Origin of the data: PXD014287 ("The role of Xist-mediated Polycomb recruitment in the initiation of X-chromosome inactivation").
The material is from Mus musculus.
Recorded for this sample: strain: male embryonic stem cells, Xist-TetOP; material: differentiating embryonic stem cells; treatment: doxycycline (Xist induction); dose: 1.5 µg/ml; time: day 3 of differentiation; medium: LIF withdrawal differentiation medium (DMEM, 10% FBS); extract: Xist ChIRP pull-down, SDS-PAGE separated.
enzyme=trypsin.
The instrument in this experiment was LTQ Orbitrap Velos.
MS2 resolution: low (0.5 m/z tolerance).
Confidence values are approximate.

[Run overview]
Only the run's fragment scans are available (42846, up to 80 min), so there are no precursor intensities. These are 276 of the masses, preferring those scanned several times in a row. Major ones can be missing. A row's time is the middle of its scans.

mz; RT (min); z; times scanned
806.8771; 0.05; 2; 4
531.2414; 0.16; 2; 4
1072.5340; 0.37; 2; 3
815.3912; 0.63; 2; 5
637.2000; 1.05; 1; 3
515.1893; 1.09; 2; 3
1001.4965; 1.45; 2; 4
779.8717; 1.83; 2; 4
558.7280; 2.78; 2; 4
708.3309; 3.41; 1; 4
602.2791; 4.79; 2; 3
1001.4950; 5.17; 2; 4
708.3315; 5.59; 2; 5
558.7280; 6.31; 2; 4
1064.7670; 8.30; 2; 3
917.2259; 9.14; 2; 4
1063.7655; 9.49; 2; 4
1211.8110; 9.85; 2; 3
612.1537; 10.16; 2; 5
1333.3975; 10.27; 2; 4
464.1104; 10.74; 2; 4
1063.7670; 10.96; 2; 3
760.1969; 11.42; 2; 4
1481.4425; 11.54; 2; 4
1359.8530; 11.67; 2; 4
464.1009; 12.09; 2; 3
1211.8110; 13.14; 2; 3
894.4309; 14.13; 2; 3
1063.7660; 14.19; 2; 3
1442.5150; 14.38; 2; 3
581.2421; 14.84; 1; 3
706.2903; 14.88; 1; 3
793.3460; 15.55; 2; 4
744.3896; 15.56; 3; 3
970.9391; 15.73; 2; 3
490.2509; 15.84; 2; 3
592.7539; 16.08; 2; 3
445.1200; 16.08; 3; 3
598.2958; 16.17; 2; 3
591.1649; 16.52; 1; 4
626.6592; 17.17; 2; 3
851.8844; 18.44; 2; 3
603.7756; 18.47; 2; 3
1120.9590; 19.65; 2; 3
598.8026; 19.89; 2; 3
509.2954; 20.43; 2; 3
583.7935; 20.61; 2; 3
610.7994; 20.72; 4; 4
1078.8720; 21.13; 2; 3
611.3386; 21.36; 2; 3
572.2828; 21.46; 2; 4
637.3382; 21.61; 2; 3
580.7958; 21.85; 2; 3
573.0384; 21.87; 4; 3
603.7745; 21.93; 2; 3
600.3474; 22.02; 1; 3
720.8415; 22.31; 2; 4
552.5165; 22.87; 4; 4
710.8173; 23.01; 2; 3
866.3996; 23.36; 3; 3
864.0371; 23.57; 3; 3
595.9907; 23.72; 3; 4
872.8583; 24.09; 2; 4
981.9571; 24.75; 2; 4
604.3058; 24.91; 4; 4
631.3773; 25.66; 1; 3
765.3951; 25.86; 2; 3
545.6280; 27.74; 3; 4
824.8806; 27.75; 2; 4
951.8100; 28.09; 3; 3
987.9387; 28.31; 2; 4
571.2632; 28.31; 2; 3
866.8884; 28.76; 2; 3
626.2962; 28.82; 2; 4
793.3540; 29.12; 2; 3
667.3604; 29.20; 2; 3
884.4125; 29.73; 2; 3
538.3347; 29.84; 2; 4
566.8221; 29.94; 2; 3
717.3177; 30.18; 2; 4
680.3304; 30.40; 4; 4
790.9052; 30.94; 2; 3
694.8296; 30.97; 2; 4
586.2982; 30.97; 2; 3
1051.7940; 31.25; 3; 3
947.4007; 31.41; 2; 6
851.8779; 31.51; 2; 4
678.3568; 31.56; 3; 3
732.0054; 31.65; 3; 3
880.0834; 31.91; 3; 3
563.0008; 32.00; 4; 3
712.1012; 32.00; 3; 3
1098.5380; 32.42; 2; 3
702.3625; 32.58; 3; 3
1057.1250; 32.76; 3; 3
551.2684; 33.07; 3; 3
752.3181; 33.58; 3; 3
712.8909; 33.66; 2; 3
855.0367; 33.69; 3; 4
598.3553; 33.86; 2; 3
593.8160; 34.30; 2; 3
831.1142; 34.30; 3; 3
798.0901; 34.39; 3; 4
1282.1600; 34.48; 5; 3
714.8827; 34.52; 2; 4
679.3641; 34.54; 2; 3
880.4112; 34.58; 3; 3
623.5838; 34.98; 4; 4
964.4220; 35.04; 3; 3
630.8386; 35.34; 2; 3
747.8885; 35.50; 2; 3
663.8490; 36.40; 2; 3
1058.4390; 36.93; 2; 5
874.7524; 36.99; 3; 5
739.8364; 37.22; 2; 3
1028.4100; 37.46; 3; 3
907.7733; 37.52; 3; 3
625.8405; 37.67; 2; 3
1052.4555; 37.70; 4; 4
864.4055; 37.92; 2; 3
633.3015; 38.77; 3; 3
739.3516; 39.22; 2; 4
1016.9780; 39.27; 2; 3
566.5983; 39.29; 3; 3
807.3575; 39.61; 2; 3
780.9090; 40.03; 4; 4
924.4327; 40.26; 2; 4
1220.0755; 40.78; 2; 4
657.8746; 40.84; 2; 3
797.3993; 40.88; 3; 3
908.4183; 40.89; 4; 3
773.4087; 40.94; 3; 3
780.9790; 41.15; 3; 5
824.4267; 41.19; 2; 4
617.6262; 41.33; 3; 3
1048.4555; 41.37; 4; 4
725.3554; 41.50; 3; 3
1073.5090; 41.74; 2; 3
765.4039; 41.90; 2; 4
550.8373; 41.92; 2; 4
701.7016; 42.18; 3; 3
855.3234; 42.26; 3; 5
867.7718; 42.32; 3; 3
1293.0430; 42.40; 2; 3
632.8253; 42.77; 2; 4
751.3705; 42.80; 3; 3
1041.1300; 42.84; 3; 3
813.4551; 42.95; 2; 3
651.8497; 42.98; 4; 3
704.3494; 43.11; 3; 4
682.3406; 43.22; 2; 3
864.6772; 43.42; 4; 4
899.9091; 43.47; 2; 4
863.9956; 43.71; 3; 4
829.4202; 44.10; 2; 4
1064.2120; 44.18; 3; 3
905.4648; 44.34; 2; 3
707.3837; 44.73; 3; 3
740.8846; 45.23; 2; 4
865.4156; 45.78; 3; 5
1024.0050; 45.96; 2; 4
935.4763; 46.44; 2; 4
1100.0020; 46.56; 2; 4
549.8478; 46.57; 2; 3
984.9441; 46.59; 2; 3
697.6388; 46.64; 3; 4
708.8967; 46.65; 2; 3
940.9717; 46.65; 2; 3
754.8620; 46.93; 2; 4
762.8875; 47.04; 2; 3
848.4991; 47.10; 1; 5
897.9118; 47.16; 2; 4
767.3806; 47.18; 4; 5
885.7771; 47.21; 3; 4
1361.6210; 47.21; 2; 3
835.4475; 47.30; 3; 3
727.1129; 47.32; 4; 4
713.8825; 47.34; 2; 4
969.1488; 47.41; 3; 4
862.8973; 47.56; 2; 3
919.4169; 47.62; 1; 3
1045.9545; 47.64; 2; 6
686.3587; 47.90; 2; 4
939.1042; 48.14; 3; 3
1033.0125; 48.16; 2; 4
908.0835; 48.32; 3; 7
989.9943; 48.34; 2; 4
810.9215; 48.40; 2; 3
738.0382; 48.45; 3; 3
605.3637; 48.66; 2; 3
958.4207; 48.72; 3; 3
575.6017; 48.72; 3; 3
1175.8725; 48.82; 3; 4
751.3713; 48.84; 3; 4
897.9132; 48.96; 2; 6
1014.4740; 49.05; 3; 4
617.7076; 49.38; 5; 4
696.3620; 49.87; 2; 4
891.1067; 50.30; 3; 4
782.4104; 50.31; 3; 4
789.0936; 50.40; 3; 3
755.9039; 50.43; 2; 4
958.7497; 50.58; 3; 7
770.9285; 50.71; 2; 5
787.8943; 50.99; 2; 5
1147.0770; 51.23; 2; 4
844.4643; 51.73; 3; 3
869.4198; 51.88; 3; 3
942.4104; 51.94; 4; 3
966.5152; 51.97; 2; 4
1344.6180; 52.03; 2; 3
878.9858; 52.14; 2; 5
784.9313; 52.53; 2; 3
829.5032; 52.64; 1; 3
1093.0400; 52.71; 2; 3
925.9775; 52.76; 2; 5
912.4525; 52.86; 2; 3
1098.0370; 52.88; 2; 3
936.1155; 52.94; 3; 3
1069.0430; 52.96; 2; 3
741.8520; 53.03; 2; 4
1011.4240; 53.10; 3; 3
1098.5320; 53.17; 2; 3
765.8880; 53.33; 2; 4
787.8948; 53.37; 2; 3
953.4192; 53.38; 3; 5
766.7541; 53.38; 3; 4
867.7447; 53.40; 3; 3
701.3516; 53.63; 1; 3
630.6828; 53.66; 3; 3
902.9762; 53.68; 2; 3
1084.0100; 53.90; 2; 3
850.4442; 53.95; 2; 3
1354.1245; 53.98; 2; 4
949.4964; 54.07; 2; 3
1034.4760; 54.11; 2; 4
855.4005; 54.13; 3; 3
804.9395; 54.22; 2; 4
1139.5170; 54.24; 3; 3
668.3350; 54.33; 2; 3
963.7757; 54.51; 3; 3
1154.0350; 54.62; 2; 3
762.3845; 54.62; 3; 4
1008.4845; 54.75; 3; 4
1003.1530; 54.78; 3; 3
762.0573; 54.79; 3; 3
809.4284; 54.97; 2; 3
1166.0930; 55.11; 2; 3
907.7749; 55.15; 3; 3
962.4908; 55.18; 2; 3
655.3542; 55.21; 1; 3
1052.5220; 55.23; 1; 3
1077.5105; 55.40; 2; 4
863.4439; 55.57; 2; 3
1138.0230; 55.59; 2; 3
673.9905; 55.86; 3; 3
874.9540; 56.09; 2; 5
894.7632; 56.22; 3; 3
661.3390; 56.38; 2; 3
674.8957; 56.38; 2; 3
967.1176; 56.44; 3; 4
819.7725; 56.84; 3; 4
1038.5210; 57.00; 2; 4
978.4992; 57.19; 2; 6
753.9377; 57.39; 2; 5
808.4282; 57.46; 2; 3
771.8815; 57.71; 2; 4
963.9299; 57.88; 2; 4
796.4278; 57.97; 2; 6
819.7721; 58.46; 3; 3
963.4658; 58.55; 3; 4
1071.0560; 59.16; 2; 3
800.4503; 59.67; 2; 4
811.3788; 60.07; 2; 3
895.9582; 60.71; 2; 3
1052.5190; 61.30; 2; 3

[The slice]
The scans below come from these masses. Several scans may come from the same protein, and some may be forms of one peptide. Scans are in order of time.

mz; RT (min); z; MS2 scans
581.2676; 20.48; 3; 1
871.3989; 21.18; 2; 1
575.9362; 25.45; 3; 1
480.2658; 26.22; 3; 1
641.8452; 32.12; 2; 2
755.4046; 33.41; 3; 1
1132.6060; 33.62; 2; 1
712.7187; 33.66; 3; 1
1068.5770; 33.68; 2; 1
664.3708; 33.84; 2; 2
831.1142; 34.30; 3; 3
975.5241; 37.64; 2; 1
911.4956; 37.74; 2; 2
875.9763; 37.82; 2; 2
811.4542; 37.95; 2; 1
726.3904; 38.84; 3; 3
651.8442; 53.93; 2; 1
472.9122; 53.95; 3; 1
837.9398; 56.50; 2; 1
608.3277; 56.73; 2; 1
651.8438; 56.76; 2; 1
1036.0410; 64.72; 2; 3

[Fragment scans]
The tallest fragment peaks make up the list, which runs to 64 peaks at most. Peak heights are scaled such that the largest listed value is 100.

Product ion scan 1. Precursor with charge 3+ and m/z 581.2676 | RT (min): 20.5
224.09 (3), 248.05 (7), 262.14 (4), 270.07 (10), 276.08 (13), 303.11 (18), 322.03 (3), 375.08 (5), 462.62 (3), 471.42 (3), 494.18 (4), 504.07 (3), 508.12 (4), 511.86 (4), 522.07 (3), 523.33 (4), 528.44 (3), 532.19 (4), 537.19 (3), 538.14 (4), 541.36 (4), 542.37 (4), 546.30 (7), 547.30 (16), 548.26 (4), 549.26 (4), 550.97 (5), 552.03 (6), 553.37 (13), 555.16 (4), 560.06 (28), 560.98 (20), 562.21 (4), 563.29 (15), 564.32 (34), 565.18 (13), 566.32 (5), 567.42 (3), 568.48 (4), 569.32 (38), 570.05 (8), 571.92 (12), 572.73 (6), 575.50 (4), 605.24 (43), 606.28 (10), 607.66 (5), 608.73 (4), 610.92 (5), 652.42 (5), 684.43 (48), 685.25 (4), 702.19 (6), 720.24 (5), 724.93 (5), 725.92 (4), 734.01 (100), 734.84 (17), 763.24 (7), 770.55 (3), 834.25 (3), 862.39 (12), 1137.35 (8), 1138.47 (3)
What each peak is: 322.03 (y2 +M(ox)R), 508.12 (y4 +SV), 605.24 (y5 +P), 303.11 (y5²⁺), 720.24 (y6 +D), 834.25 (y7 +N), 546.30 (y9²⁺ +KE), 610.92 (y10²⁺ +E), 684.43 (y11²⁺ +F), 734.01 (y12²⁺ +V), 276.08 (b2 +TC(pam)), 375.08 (b3 +V), 522.07 (b4 +F), 511.86 (b8²⁺), 1137.35 (b9 +D), 569.32 (b9²⁺), 560.06 (b9-H2O²⁺), 248.05 (a2), 606.28 (y5 13C), 1138.47 (b9 13C)
First choice: TC(pam)VFEKENDPSVM(ox)R (firm)

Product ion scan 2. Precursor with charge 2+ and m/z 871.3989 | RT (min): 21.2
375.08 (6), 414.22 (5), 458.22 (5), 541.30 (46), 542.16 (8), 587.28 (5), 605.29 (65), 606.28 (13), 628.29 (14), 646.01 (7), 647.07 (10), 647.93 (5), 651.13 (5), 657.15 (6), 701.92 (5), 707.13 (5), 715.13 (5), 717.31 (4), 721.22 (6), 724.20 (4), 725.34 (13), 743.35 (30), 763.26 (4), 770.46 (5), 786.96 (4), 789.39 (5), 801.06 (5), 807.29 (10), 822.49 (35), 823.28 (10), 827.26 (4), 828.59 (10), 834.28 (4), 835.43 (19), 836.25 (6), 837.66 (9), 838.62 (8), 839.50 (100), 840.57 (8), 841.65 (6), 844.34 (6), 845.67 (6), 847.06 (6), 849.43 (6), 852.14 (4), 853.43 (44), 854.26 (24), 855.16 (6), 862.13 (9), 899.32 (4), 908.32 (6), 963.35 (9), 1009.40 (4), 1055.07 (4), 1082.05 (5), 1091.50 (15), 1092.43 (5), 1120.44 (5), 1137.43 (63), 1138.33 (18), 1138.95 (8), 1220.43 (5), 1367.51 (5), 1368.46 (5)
Same neutral mass as scan 1, in a different charge state. The peaks in common include scan 1's b3, b9, y5 and y7.
What each peak is: 605.29 (y5), 834.28 (y7 +ND), 963.35 (y8 +E), 1091.50 (y9 +K), 1220.43 (y10 +E), 1367.51 (y11 +F), 375.08 (b3 +TC(pam)V), 651.13 (b5 +FE), 908.32 (b7 +KE), 1137.43 (b9 +ND), 587.28 (y5-H2O), 1120.44 (b9-NH3), 862.13 (p-H2O²⁺), 606.28 (y5 13C), 1092.43 (y9 13C), 1138.33 (b9 13C), 1368.46 (y11 13C)
First choice: TC(pam)VFEKENDPSVM(ox)R (good)

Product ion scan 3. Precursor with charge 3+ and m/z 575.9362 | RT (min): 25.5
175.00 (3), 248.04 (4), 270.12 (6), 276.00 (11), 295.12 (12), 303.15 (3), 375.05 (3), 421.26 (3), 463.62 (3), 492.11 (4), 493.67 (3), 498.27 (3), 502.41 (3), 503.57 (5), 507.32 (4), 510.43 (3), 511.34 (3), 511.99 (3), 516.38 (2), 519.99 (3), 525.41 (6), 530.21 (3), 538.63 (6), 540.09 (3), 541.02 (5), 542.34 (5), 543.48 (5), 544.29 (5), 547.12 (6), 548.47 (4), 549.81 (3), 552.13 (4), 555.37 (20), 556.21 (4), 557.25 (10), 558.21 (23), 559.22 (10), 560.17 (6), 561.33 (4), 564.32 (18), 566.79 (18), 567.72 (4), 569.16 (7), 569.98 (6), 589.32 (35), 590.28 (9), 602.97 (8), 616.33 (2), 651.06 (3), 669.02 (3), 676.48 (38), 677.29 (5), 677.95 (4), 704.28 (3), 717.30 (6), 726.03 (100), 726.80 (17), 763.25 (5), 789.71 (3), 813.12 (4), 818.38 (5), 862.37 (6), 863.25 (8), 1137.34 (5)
Compared with scan 1, the neutral mass is about 15.99 Da lighter. Shared peaks include scan 1's b2, b3, b9 and b9²⁺. Moved by the same mass, divided by the ion's charge: scan 1's y4 to 492.11, y5 to 589.32, y5²⁺ to 295.12, y6 to 704.28, y7 to 818.38.
What each peak is: 175.00 (y1 +R), 492.11 (y4 +SVM), 589.32 (y5 +P), 295.12 (y5²⁺), 704.28 (y6 +D), 818.38 (y7 +N), 676.48 (y11²⁺), 726.03 (y12²⁺ +V), 276.00 (b2 +TC(pam)), 375.05 (b3 +V), 651.06 (b5 +FE), 1137.34 (b9), 569.16 (b9²⁺), 248.04 (a2), 590.28 (y5 13C)
First choice: TC(pam)VFEKENDPSVMR (firm)

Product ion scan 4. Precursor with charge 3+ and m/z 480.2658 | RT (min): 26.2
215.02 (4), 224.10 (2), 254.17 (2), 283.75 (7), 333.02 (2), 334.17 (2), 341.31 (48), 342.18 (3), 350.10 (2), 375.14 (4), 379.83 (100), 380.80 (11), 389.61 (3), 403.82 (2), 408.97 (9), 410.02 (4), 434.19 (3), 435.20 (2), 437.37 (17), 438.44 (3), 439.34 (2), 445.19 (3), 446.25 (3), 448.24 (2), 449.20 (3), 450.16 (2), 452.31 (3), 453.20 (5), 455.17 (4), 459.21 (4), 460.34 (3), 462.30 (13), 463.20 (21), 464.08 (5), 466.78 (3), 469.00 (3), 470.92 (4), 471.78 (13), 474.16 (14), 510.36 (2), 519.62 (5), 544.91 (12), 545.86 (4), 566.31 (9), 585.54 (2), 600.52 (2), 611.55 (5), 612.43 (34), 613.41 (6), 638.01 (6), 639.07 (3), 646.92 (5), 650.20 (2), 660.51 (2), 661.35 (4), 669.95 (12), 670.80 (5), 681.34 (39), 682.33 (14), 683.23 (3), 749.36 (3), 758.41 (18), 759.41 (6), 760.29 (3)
What each peak is: 661.35 (y6), 758.41 (y7 +P), 379.83 (y7²⁺), 437.37 (y8²⁺ +D), 254.17 (b2 +RP), 453.20 (b5 +GAA), 566.31 (b6 +L), 681.34 (b7 +D), 341.31 (b7²⁺), 682.33 (b7 13C), 759.41 (y7 13C)
First choice: RPGAALDPGC(pam)VIAK (firm)

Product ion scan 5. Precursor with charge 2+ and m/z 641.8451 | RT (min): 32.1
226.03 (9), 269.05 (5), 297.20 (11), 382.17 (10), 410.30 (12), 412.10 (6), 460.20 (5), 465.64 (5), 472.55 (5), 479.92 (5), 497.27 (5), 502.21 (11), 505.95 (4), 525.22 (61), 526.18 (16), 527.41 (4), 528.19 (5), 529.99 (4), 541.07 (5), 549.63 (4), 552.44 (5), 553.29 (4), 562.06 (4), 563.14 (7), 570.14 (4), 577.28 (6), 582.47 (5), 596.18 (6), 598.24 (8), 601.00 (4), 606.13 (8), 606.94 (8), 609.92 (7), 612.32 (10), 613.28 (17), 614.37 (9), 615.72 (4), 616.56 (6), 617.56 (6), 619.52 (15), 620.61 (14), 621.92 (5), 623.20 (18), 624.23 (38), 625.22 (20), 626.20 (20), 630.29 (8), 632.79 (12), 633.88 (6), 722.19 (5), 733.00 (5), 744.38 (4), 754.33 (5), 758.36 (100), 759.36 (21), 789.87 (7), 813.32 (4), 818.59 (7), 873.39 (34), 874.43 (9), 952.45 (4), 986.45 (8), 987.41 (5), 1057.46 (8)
Compared with scan 4, the neutral mass is about 156.10 Da lighter. Shared peaks include scan 4's y7. Moved by the same mass: scan 4's b5 to 297.20 (b4 here), b6 to 410.30 (b5 here), b7 to 525.22 (b6 here).
What each peak is: 758.36 (y7), 873.39 (y8 +D), 986.45 (y9 +L), 1057.46 (y10 +A), 226.03 (b3 +PGA), 297.20 (b4 +A), 410.30 (b5 +L), 525.22 (b6 +D), 952.45 (b10), 269.05 (a4), 382.17 (a5), 497.27 (a6), 632.79 (p-H2O²⁺), 526.18 (b6 13C), 759.36 (y7 13C), 874.43 (y8 13C), 987.41 (y9 13C)
First choice: PGAALDPGC(pam)VIAK (firm)

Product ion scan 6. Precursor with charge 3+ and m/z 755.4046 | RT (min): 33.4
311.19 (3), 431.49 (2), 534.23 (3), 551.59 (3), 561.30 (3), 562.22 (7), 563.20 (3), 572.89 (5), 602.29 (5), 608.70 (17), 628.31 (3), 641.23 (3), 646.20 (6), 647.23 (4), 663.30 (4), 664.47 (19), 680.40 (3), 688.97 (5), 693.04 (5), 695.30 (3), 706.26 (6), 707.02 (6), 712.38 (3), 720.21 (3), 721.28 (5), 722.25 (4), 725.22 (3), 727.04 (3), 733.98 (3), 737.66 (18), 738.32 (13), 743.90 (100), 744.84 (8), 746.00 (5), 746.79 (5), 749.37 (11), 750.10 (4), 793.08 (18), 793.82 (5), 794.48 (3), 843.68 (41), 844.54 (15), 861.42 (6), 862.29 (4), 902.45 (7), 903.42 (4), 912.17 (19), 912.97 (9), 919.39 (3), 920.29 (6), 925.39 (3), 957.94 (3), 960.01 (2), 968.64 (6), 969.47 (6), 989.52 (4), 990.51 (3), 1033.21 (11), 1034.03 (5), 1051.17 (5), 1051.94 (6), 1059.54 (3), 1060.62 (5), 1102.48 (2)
What each peak is: 602.29 (y5), 861.42 (y8 +STA), 989.52 (y9 +Q), 1102.48 (y10 +I), 664.47 (y12²⁺ +PQ), 793.08 (y15²⁺ +GSL), 843.68 (y16²⁺ +T), 912.17 (y17²⁺ +H), 608.70 (y17³⁺), 968.64 (y18²⁺ +L), 1033.21 (y19²⁺ +E), 680.40 (b6), 561.30 (b5-H2O), 749.37 (p-H2O³⁺), 862.29 (y8 13C), 990.51 (y9 13C)
First choice: QAELHTGSLPQIQSTALRGEK (firm)

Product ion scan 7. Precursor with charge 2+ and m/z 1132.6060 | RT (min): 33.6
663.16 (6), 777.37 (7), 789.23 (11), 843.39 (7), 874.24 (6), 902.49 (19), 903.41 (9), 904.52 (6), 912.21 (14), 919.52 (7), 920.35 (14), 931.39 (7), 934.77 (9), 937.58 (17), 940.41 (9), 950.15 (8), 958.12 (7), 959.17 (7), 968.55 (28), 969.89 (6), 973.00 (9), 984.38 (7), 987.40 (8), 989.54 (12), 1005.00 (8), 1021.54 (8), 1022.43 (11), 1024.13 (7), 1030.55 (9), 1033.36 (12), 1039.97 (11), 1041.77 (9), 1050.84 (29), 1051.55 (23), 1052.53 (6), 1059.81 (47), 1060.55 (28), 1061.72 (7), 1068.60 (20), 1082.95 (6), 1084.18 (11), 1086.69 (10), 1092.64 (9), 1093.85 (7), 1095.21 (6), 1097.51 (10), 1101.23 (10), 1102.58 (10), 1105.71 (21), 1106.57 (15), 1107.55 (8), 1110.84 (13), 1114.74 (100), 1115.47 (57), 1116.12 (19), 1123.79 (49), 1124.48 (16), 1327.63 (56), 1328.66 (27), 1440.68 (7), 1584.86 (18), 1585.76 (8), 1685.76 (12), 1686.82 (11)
The same neutral mass as scan 6, in a different charge state and at about the same time. Shared peaks include that scan's y9, y10, y17²⁺, y18²⁺ and y19²⁺.
What each peak is: 989.54 (y9), 1102.58 (y10 +I), 1327.63 (y12 +PQ), 1440.68 (y13 +L), 1584.86 (y15 +GS), 1685.76 (y16 +T), 912.21 (y17²⁺ +H), 968.55 (y18²⁺ +L), 1033.36 (y19²⁺ +E), 1068.60 (y20²⁺ +A), 937.58 (b9), 1024.13 (y19-H2O²⁺), 663.16 (b6-NH3), 919.52 (b9-H2O), 920.35 (b9-NH3), 1059.81 (b20²⁺ or y20-H2O²⁺), 1123.79 (p-H2O²⁺), 1328.66 (y12 13C), 1585.76 (y15 13C), 1686.82 (y16 13C)
First choice: QAELHTGSLPQIQSTALRGEK (firm)

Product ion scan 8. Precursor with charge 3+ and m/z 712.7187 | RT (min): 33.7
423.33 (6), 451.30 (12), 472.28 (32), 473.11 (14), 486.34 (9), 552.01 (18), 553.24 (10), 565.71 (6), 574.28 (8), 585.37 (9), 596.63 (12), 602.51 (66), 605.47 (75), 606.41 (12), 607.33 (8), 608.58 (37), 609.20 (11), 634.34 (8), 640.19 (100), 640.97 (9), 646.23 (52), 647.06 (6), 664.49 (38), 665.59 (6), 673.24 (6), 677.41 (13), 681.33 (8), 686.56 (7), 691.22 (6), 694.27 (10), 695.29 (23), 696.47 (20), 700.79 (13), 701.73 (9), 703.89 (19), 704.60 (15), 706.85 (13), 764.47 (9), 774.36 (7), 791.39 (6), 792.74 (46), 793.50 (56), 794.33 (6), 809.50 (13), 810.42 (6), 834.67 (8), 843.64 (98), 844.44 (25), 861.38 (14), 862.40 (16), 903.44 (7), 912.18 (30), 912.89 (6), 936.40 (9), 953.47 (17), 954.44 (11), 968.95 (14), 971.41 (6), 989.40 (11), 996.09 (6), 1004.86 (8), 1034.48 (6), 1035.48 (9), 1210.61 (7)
Relative to scan 6, the neutral mass is about 128.06 Da lighter. Shared peaks include scan 6's y8, y9, y12²⁺, y15²⁺, y16²⁺, y17²⁺, y17³⁺ and y18²⁺.
What each peak is: 602.51 (y5), 774.36 (y7 +TA), 861.38 (y8 +S), 989.40 (y9 +Q), 552.01 (y10²⁺ +I), 664.49 (y12²⁺ +PQ), 764.47 (y14²⁺ +SL), 792.74 (y15²⁺ +G), 843.64 (y16²⁺ +T), 912.18 (y17²⁺ +H), 608.58 (y17³⁺), 968.95 (y18²⁺ +L), 646.23 (y18³⁺), 451.30 (b4), 609.20 (b6 +TG), 809.50 (b8 +SL), 1034.48 (b10 +PQ), 574.28 (b11²⁺ +I), 585.37 (y5-NH3), 834.67 (y16-H2O²⁺), 791.39 (b8-H2O), 423.33 (a4), 706.85 (p-H2O³⁺), 810.42 (b8 13C)
First choice: AELHTGSLPQIQSTALRGEK (firm)

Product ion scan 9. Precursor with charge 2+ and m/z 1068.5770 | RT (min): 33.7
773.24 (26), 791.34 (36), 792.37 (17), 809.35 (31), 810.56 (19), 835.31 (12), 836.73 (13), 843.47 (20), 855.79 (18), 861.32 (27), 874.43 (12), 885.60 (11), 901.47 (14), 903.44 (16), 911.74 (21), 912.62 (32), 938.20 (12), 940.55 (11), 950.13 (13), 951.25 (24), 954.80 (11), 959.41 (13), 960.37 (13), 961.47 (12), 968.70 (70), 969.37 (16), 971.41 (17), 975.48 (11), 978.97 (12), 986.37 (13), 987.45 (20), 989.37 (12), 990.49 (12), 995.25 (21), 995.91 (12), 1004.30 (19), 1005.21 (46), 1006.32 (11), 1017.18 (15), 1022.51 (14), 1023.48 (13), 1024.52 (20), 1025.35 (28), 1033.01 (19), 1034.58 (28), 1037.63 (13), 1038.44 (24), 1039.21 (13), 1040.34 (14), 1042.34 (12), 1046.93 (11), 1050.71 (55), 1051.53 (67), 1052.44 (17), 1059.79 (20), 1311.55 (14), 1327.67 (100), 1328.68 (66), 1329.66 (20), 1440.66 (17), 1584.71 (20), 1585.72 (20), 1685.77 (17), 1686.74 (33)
The same neutral mass as scan 8, in a different charge state and at about the same time. The peaks in common include that scan's b8, b10, y8, y9 and y18²⁺.
What each peak is: 861.32 (y8), 989.37 (y9 +Q), 1327.67 (y12 +PQI), 1440.66 (y13 +L), 1584.71 (y15 +GS), 1685.77 (y16 +T), 968.70 (y18²⁺ +LH), 1033.01 (y19²⁺ +E), 809.35 (b8), 1034.58 (b10 +PQ), 791.34 (b8-H2O), 843.47 (y16²⁺ or y8-H2O), 1059.79 (p-H2O²⁺), 792.37 (b8-H2O 13C), 1328.68 (y12 13C), 1585.72 (y15 13C)
First choice: AELHTGSLPQIQSTALRGEK (firm)

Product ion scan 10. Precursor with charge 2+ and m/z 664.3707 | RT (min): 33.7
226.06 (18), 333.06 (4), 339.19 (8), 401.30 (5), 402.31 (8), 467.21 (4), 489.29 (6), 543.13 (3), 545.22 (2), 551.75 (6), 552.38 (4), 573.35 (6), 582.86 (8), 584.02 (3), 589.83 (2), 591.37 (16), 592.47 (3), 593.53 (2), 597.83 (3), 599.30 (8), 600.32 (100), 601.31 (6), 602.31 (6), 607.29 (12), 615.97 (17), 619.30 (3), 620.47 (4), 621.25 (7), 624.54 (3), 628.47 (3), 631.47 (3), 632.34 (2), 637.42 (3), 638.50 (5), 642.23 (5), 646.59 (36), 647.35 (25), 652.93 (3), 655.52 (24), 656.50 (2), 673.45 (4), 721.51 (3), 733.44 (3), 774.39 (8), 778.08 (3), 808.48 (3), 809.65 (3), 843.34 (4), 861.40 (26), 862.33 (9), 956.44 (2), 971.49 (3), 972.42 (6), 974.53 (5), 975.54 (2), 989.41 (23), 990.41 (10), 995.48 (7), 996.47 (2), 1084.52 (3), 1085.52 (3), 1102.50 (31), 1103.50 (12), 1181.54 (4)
Against scan 8, the neutral mass is about 808.41 Da lighter. Shared peaks include that scan's y5, y7, y8, y9 and y10²⁺. Moved by the same mass: that scan's b10 to 226.06 (b2 here).
What each peak is: 333.06 (y3 +GEK), 489.29 (y4 +R), 602.31 (y5 +L), 673.45 (y6 +A), 774.39 (y7 +T), 861.40 (y8 +S), 989.41 (y9 +Q), 1102.50 (y10 +I), 551.75 (y10²⁺), 615.97 (y11²⁺ +Q), 226.06 (b2 +PQ), 339.19 (b3 +I), 467.21 (b4 +Q), 995.48 (b9), 1181.54 (b11 +GE), 591.37 (b11²⁺), 843.34 (y8-H2O), 971.49 (y9-H2O), 972.42 (y9-NH3), 1084.52 (y10-H2O), 1085.52 (y10-NH3), 607.29 (y11-H2O²⁺ or y11-NH3²⁺), 655.52 (p-H2O²⁺), 862.33 (y8 13C), 990.41 (y9 13C), 996.47 (b9 13C), 1103.50 (y10 13C)
First choice: PQIQSTALRGEK (firm)

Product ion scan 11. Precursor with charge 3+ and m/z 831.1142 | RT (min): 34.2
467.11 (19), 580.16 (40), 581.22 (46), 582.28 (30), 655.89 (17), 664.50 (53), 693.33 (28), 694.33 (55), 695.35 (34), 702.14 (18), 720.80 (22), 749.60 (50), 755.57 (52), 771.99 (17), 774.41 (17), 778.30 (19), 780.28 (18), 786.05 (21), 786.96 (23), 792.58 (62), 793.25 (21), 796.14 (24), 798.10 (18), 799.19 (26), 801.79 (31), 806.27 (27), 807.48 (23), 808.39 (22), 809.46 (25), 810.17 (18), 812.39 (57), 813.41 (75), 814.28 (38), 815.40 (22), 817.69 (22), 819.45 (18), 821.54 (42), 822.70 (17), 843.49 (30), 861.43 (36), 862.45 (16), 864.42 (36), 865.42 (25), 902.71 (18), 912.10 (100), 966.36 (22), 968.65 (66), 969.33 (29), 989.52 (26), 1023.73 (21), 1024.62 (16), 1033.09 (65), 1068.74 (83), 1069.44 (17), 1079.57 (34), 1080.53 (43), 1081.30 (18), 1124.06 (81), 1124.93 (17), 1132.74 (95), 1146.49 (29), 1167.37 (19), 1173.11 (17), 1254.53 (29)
Relative to scan 7, this peptide measures about 227.12 Da heavier. The peaks in common include scan 7's y9, y17²⁺, y18²⁺, y19²⁺ and y20²⁺.
What each peak is: 774.41 (y7), 861.43 (y8 +S), 989.52 (y9 +Q), 664.50 (y12²⁺ +PQI), 793.25 (y15²⁺ +GSL), 843.49 (y16²⁺ +T), 912.10 (y17²⁺ +H), 968.65 (y18²⁺ +L), 1033.09 (y19²⁺ +E), 1068.74 (y20²⁺ +A), 1132.74 (y21²⁺ +Q), 806.27 (b7), 1080.53 (b20²⁺), 1173.11 (b22²⁺ +GE), 720.80 (y13²⁺ or b20³⁺), 755.57 (y21³⁺ or y14-H2O²⁺), 862.45 (y8 13C)
First choice: VQQAELHTGSLPQIQSTALRGEK (firm)

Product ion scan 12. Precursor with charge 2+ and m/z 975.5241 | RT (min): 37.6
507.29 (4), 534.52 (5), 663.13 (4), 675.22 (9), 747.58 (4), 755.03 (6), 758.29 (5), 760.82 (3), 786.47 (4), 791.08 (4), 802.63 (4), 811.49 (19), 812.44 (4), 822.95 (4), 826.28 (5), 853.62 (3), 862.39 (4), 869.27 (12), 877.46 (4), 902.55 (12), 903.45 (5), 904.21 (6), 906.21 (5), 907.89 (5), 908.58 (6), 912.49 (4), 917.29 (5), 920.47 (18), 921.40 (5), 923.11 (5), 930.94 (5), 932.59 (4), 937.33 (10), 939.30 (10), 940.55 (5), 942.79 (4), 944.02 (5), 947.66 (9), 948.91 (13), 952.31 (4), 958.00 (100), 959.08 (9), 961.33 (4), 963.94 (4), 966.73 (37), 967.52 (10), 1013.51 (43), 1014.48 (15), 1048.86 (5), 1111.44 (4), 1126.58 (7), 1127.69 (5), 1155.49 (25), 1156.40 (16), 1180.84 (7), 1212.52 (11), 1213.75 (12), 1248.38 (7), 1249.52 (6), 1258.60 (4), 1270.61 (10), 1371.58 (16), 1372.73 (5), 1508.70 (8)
Compared with scan 6, the neutral mass is about 314.16 Da lighter. Shifted by that mass, divided by the ion's charge: that scan's y9 to 675.22 (y6 here), y12²⁺ to 507.29 (y9²⁺ here), y18²⁺ to 811.49 (y15²⁺ here).
What each peak is: 675.22 (y6), 1013.51 (y9 +PQI), 507.29 (y9²⁺), 1126.58 (y10 +L), 1213.75 (y11 +S), 1270.61 (y12 +G), 1371.58 (y13 +T), 1508.70 (y14 +H), 811.49 (y15²⁺ +L), 937.33 (b9), 902.55 (y17-H2O²⁺), 663.13 (b6-NH3), 920.47 (b9-NH3), 1258.60 (b12-NH3), 966.73 (p-H2O²⁺), 921.40 (b9-NH3 13C), 1014.48 (y9 13C), 1127.69 (y10 13C), 1372.73 (y13 13C)
First choice: QAELHTGSLPQIQSTALR (good)

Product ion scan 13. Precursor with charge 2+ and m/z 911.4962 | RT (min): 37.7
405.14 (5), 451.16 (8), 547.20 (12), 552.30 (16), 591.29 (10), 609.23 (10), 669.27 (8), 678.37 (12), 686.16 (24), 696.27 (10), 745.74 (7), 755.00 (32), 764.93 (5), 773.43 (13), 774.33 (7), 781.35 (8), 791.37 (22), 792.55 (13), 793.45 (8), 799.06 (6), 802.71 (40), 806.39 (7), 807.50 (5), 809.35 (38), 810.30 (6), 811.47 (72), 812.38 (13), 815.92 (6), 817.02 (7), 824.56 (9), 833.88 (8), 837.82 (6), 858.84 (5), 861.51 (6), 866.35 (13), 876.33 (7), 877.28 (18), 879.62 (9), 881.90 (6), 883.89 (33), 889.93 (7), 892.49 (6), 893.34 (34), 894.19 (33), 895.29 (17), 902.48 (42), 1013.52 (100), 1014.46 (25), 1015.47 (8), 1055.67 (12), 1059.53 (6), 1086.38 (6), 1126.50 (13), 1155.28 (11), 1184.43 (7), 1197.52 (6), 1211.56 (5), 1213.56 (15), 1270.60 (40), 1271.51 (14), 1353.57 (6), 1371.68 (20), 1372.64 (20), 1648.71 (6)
Compared with scan 12, this peptide measures about 128.06 Da lighter. Shared peaks include scan 12's y9, y10, y11, y12, y13 and y15²⁺. Moved by the same mass: scan 12's b9 to 809.35 (b8 here), y6 to 547.20 (y5 here).
What each peak is: 547.20 (y5), 1013.52 (y9), 1126.50 (y10 +L), 1213.56 (y11 +S), 1270.60 (y12 +G), 1371.68 (y13 +T), 755.00 (y14²⁺ +H), 811.47 (y15²⁺ +L), 451.16 (b4), 552.30 (b5 +T), 609.23 (b6 +G), 696.27 (b7 +S), 809.35 (b8 +L), 405.14 (b8²⁺), 824.56 (b16²⁺), 1353.57 (y13-H2O), 591.29 (b6-H2O), 678.37 (b7-H2O), 791.37 (b8-H2O), 781.35 (a8), 902.48 (p-H2O²⁺), 792.55 (b8-H2O 13C), 810.30 (b8 13C), 1014.46 (y9 13C), 1271.51 (y12 13C), 1372.64 (y13 13C)
First choice: AELHTGSLPQIQSTALR (firm)

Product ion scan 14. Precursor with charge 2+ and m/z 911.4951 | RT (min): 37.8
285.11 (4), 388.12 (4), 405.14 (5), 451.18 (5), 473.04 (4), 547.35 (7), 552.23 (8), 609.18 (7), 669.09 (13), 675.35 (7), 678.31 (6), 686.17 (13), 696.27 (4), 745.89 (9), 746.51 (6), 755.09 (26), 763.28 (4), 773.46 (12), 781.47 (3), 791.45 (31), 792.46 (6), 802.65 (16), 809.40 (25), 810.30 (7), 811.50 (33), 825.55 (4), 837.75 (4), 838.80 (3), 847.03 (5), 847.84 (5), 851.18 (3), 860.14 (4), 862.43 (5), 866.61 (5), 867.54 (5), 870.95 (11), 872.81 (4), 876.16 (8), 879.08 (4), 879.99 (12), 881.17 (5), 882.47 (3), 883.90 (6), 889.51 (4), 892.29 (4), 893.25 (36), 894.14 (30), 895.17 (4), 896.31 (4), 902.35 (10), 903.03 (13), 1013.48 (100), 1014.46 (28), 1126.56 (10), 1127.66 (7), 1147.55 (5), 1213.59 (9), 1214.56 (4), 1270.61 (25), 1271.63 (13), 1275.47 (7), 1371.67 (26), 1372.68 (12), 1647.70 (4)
Same precursor as scan 13 and at about the same time. Recurring here: scan 13's y5, y9, y10, y11, y12, y13, y14²⁺ and y15²⁺.
What each peak is: 547.35 (y5), 675.35 (y6 +Q), 1013.48 (y9 +PQI), 1126.56 (y10 +L), 1213.59 (y11 +S), 1270.61 (y12 +G), 1371.67 (y13 +T), 686.17 (y13²⁺), 755.09 (y14²⁺ +H), 811.50 (y15²⁺ +L), 876.16 (y16²⁺ +E), 451.18 (b4), 552.23 (b5 +T), 609.18 (b6 +G), 696.27 (b7 +S), 809.40 (b8 +L), 405.14 (b8²⁺), 1147.55 (b11 +PQI), 1275.47 (b12 +Q), 1647.70 (b16), 745.89 (y14-H2O²⁺), 802.65 (y15-H2O²⁺), 678.31 (b7-H2O), 791.45 (b8-H2O), 902.35 (p-H2O²⁺), 792.46 (b8-H2O 13C), 810.30 (b8 13C), 1014.46 (y9 13C), 1127.66 (y10 13C), 1214.56 (y11 13C), 1271.63 (y12 13C), 1372.68 (y13 13C)
First choice: AELHTGSLPQIQSTALR (firm)

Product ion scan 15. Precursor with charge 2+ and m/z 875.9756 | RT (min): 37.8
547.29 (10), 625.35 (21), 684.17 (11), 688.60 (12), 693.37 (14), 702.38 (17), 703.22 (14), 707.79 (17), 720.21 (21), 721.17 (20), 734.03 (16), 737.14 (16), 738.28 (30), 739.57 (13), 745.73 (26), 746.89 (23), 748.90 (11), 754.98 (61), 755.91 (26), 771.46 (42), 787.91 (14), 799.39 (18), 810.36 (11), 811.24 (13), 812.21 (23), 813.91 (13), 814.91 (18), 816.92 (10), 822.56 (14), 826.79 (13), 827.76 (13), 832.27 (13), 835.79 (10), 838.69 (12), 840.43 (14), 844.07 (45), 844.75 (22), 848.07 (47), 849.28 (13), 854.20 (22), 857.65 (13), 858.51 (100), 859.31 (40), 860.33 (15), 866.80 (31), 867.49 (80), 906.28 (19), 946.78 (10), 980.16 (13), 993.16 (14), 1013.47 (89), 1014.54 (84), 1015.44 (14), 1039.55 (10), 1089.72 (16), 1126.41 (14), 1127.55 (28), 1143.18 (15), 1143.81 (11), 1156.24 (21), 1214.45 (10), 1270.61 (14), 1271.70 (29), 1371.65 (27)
Relative to scan 14, the neutral mass is about 71.04 Da lighter. Recurring here: that scan's y5, y9, y10, y12, y13 and y14²⁺. Moved by the same mass: that scan's b7 to 625.35 (b6 here), b8 to 738.28 (b7 here).
What each peak is: 547.29 (y5), 1013.47 (y9), 1126.41 (y10 +L), 1270.61 (y12 +GS), 1371.65 (y13 +T), 754.98 (y14²⁺ +H), 625.35 (b6), 738.28 (b7 +L), 720.21 (b7-H2O), 866.80 (p-H2O²⁺)
First choice: ELHTGSLPQIQSTALR (firm)

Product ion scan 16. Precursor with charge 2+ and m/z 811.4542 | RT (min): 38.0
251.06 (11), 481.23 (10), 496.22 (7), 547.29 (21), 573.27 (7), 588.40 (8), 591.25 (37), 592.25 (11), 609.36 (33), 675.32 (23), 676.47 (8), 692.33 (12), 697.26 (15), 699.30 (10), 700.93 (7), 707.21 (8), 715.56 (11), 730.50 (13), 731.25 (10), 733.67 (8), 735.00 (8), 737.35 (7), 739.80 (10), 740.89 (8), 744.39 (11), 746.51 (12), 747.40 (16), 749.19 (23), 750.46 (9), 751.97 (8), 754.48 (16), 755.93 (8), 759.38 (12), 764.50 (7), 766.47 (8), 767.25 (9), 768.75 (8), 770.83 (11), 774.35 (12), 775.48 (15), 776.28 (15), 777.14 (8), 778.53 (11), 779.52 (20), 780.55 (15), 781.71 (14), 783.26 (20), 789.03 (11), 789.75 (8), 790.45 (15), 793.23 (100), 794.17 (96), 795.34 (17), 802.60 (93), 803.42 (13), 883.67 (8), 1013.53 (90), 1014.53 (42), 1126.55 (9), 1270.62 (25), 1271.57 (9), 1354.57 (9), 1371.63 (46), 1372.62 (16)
Compared with scan 15, the neutral mass is about 129.04 Da lighter. Recurring here: that scan's y5, y9, y10, y12 and y13. Shifted by that mass: that scan's b6 to 496.22 (b5 here), b7 to 609.36 (b6 here).
What each peak is: 547.29 (y5), 675.32 (y6 +Q), 1013.53 (y9 +PQI), 1126.55 (y10 +L), 1270.62 (y12 +GS), 1371.63 (y13 +T), 251.06 (b2 +LH), 496.22 (b5 +TGS), 609.36 (b6 +L), 591.25 (b6-H2O), 802.60 (p-H2O²⁺), 592.25 (b6-H2O 13C), 676.47 (y6 13C), 1014.53 (y9 13C), 1271.57 (y12 13C), 1372.62 (y13 13C)
First choice: LHTGSLPQIQSTALR (firm)

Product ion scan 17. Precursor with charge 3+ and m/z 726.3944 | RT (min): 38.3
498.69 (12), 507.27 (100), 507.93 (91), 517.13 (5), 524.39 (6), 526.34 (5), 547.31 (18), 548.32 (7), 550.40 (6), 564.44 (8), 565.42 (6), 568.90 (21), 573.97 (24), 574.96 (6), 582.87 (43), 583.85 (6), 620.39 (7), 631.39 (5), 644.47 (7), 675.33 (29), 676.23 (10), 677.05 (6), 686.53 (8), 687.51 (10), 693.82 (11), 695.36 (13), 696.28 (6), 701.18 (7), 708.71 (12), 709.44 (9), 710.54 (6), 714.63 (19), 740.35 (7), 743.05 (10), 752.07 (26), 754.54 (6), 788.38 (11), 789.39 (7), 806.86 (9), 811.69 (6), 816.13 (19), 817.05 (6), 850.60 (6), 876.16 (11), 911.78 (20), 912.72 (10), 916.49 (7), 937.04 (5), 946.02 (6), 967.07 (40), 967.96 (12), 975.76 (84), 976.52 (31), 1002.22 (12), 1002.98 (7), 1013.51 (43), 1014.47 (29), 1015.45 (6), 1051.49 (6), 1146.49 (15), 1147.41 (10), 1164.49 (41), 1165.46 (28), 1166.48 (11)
Against scan 12, the neutral mass is about 227.13 Da heavier. Shared peaks include scan 12's y6, y9 and y9²⁺. Moved by the same mass: that scan's b9 to 1164.49 (b11 here).
What each peak is: 547.31 (y5), 675.33 (y6 +Q), 788.38 (y7 +I), 916.49 (y8 +Q), 1013.51 (y9 +P), 507.27 (y9²⁺), 876.16 (y16²⁺), 911.78 (y17²⁺ +A), 975.76 (y18²⁺ +Q), 1051.49 (b10), 526.34 (b10²⁺), 1164.49 (b11 +L), 582.87 (b11²⁺), 631.39 (b12²⁺ +P), 695.36 (b13²⁺ +Q), 752.07 (b14²⁺ +I), 816.13 (b15²⁺ +Q), 1002.22 (b19²⁺), 573.97 (b11-H2O²⁺), 743.05 (b14-H2O²⁺), 806.86 (b15-H2O²⁺), 686.53 (y13²⁺ or b13-H2O²⁺), 548.32 (y5 13C), 676.23 (y6 13C), 1014.47 (y9 13C), 1165.46 (b11 13C)
First choice: VQQAELHTGSLPQIQSTALR (firm)

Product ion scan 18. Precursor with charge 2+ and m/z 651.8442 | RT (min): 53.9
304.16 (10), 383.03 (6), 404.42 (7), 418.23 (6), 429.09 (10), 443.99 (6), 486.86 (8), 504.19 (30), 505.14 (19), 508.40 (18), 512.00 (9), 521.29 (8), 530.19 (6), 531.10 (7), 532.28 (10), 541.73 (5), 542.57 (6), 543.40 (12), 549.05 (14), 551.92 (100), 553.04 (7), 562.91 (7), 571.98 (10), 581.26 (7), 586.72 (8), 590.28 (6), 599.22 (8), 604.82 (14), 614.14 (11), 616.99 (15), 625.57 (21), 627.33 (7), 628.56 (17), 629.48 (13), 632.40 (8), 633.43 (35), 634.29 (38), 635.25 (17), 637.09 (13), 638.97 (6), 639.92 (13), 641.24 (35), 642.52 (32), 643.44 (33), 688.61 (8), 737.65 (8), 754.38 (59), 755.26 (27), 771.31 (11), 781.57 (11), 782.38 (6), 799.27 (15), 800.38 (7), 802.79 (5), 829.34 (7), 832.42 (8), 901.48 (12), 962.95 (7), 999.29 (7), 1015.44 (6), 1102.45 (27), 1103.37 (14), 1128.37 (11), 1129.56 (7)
What each peak is: 304.16 (y2 +ER), 504.19 (y4 +SL), 641.24 (y5 +H), 754.38 (y6 +L), 901.48 (y7 +F), 1015.44 (y8 +N), 508.40 (y8²⁺), 1102.45 (y9 +S), 551.92 (y9²⁺), 549.05 (b5), 799.27 (b7 +LH), 1128.37 (b10 +SLE), 531.10 (b5-H2O), 771.31 (a7), 642.52 (p-H2O²⁺), 755.26 (y6 13C), 800.38 (b7 13C), 1103.37 (y9 13C), 1129.56 (b10 13C)
First choice: SISNFLHSLER (firm)

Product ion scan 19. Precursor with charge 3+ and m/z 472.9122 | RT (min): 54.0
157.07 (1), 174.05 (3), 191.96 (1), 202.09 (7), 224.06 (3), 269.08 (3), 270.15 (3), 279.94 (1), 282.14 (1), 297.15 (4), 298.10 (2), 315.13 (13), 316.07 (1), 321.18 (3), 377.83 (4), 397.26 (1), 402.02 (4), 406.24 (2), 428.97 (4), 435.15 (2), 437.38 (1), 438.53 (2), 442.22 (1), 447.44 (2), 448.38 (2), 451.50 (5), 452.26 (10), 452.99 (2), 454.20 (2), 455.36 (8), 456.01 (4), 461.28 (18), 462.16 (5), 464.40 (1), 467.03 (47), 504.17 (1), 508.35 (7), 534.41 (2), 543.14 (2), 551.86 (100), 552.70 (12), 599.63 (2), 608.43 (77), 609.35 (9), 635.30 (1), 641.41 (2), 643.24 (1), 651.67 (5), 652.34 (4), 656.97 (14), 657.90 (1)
What each peak is: 321.18 (y5²⁺), 377.83 (y6²⁺ +L), 451.50 (y7²⁺ +F), 508.35 (y8²⁺ +N), 551.86 (y9²⁺ +S), 608.43 (y10²⁺ +I), 202.09 (b2 +NS), 315.13 (b3 +I), 297.15 (b3-H2O), 174.05 (a2), 467.03 (p-H2O³⁺)
First choice: NSISNFLHSLER (firm)

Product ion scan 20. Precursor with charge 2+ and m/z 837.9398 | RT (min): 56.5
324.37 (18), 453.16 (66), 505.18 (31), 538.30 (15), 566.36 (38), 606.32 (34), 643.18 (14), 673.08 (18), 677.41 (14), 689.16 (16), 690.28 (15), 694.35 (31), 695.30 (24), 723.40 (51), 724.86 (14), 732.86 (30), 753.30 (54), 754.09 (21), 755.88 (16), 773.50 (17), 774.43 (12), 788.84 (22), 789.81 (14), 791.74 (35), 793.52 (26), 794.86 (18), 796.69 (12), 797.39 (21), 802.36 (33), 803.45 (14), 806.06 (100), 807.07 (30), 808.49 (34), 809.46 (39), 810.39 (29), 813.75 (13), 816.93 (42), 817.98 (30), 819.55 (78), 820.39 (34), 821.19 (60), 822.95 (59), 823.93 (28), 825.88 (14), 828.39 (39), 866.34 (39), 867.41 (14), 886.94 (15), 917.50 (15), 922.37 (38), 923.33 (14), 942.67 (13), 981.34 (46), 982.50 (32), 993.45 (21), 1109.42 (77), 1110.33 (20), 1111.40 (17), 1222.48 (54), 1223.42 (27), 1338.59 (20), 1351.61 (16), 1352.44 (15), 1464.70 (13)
What each peak is: 505.18 (y5), 606.32 (y6 +T), 753.30 (y7 +M(ox)), 866.34 (y8 +I), 981.34 (y9 +D), 1109.42 (y10 +Q), 1222.48 (y11 +L), 1351.61 (y12 +E), 1464.70 (y13 +L), 732.86 (y13²⁺), 453.16 (b4), 566.36 (b5 +L), 694.35 (b6 +Q), 809.46 (b7 +D), 922.37 (b8 +I), 677.41 (b6-NH3), 1338.59 (b12-H2O), 538.30 (a5), 867.41 (y8 13C), 923.33 (b8 13C), 982.50 (y9 13C), 1110.33 (y10 13C), 1223.42 (y11 13C), 1352.44 (y12 13C)
First choice: PLLELQDIM(ox)TSVSGR (firm)

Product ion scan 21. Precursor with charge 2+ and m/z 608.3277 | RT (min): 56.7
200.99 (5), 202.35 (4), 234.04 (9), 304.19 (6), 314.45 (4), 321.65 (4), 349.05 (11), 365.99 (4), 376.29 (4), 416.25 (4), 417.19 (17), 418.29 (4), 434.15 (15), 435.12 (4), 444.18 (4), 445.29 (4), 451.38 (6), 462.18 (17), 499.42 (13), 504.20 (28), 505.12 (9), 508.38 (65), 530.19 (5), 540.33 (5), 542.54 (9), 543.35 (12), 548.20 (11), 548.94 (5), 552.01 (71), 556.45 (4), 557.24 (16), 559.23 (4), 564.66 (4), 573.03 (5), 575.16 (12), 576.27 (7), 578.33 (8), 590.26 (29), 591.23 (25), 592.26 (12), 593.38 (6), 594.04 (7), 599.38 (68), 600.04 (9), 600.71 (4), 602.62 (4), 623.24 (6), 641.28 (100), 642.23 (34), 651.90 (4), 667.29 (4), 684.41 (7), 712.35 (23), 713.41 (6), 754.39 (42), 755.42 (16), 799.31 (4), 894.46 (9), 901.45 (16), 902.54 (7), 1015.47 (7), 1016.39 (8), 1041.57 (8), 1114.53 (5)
Relative to scan 18, this peptide measures about 87.03 Da lighter. Recurring here: that scan's y2, y4, y5, y6, y7, y8, y8²⁺ and y9²⁺. Moved by the same mass: that scan's b5 to 462.18 (b4 here), b7 to 712.35 (b6 here), b10 to 1041.57 (b9 here).
What each peak is: 304.19 (y2 +ER), 417.19 (y3 +L), 504.20 (y4 +S), 641.28 (y5 +H), 754.39 (y6 +L), 901.45 (y7 +F), 451.38 (y7²⁺), 1015.47 (y8 +N), 508.38 (y8²⁺), 552.01 (y9²⁺ +S), 200.99 (b2 +IS), 462.18 (b4 +NF), 575.16 (b5 +L), 712.35 (b6 +H), 799.31 (b7 +S), 1041.57 (b9 +LE), 623.24 (y5-H2O), 499.42 (y8-H2O²⁺), 444.18 (b4-H2O), 557.24 (b5-H2O), 894.46 (b8-H2O), 434.15 (a4), 684.41 (a6), 599.38 (p-H2O²⁺), 418.29 (y3 13C), 505.12 (y4 13C), 642.23 (y5 13C), 713.41 (b6 13C), 755.42 (y6 13C), 902.54 (y7 13C)
First choice: ISNFLHSLER (firm)

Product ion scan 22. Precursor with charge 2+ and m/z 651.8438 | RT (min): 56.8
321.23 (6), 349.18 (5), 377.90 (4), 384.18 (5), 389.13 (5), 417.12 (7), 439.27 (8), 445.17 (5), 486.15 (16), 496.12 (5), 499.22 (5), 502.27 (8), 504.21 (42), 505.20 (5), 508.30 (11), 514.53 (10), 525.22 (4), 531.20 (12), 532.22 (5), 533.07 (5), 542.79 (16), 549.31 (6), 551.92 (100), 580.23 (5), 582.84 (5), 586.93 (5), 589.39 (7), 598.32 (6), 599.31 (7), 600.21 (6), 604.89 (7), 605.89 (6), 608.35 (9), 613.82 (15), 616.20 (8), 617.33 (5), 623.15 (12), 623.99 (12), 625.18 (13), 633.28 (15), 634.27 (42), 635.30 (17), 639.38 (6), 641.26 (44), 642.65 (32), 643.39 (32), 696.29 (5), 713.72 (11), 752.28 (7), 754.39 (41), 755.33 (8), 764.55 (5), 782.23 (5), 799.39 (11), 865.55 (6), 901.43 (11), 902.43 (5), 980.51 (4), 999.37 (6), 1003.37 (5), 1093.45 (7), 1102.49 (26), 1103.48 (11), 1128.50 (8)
Same precursor as scan 18, but 3 min later. The peaks in common include that scan's b10, y4, y5, y6, y7, y8²⁺, y9 and y9²⁺.
What each peak is: 417.12 (y3 +LER), 504.21 (y4 +S), 641.26 (y5 +H), 321.23 (y5²⁺), 754.39 (y6 +L), 901.43 (y7 +F), 508.30 (y8²⁺ +N), 1102.49 (y9 +S), 551.92 (y9²⁺), 608.35 (y10²⁺ +I), 549.31 (b5), 799.39 (b7 +LH), 999.37 (b9 +SL), 1128.50 (b10 +E), 486.15 (y4-H2O), 542.79 (y9-H2O²⁺), 384.18 (b4-H2O), 531.20 (b5-H2O), 782.23 (b7-NH3), 634.27 (a6), 642.65 (p-H2O²⁺), 505.20 (y4 13C), 755.33 (y6 13C), 902.43 (y7 13C), 1103.48 (y9 13C)
First choice: SISNFLHSLER (firm)

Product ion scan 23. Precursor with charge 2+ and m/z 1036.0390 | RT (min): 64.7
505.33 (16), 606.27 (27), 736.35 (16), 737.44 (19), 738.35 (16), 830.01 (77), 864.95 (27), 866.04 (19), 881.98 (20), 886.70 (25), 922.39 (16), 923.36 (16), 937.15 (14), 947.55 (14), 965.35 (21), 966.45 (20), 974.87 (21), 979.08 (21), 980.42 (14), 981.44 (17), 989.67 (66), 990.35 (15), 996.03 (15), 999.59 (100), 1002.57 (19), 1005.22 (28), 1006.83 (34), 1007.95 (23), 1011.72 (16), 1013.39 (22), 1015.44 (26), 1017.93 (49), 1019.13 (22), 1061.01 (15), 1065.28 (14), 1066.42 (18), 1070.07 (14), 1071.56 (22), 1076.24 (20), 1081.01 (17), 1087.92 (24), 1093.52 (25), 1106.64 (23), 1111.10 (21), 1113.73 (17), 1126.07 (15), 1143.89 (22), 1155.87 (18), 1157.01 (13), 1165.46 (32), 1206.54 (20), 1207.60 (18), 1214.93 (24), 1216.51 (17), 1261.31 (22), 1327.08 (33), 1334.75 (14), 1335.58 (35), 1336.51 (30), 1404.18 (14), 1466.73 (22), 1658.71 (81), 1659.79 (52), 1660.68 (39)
What each peak is: 505.33 (y5), 606.27 (y6 +T), 737.44 (y7 +M), 965.35 (y9 +DI), 1093.52 (y10 +Q), 1206.54 (y11 +L), 1335.58 (y12 +E), 1658.71 (y15 +PLL), 830.01 (y15²⁺), 886.70 (y16²⁺ +L), 736.35 (b7), 1106.64 (b10 +ELQ), 1334.75 (b12 +DI), 1207.60 (y11 13C), 1336.51 (y12 13C), 1659.79 (y15 13C)
First choice: DPSLPLLELQDIMTSVSGR (firm)

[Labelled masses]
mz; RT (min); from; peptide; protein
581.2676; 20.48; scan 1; TC(pam)VFEKENDPSVM(ox)R; Acaca
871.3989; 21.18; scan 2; TC(pam)VFEKENDPSVM(ox)R; Acaca
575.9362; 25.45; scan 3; TC(pam)VFEKENDPSVMR; Acaca
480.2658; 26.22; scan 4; RPGAALDPGC(pam)VIAK; Acaca
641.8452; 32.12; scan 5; PGAALDPGC(pam)VIAK; Acaca
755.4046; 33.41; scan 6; QAELHTGSLPQIQSTALRGEK; Acaca
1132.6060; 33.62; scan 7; QAELHTGSLPQIQSTALRGEK; Acaca
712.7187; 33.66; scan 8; AELHTGSLPQIQSTALRGEK; Acaca
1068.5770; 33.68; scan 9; AELHTGSLPQIQSTALRGEK; Acaca
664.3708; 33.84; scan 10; PQIQSTALRGEK; Acaca
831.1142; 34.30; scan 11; VQQAELHTGSLPQIQSTALRGEK; Acaca
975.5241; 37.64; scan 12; QAELHTGSLPQIQSTALR; Acaca
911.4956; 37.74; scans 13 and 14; AELHTGSLPQIQSTALR; Acaca
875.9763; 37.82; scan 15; ELHTGSLPQIQSTALR; Acaca
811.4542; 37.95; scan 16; LHTGSLPQIQSTALR; Acaca
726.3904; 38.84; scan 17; VQQAELHTGSLPQIQSTALR; Acaca
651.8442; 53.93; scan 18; SISNFLHSLER; Acaca
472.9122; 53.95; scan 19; NSISNFLHSLER; Acaca
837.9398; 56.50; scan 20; PLLELQDIM(ox)TSVSGR; Acaca
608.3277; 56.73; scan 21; ISNFLHSLER; Acaca
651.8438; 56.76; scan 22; SISNFLHSLER; Acaca
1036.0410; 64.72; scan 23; DPSLPLLELQDIMTSVSGR; Acaca

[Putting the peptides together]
- Scans 1, 2, 3, 4, 5, 6, 7, 8, 9, 10, 11, 12, 13, 14, 15, 16, 17, 18, 19, 20, 21, 22 and 23: 17 peptides of Acetyl-CoA carboxylase 1 (Acaca, Q5SWU9). These scans cover residues 645-656, 741-754, 803-816, 825-847 and 890-908 of its 2345 residues.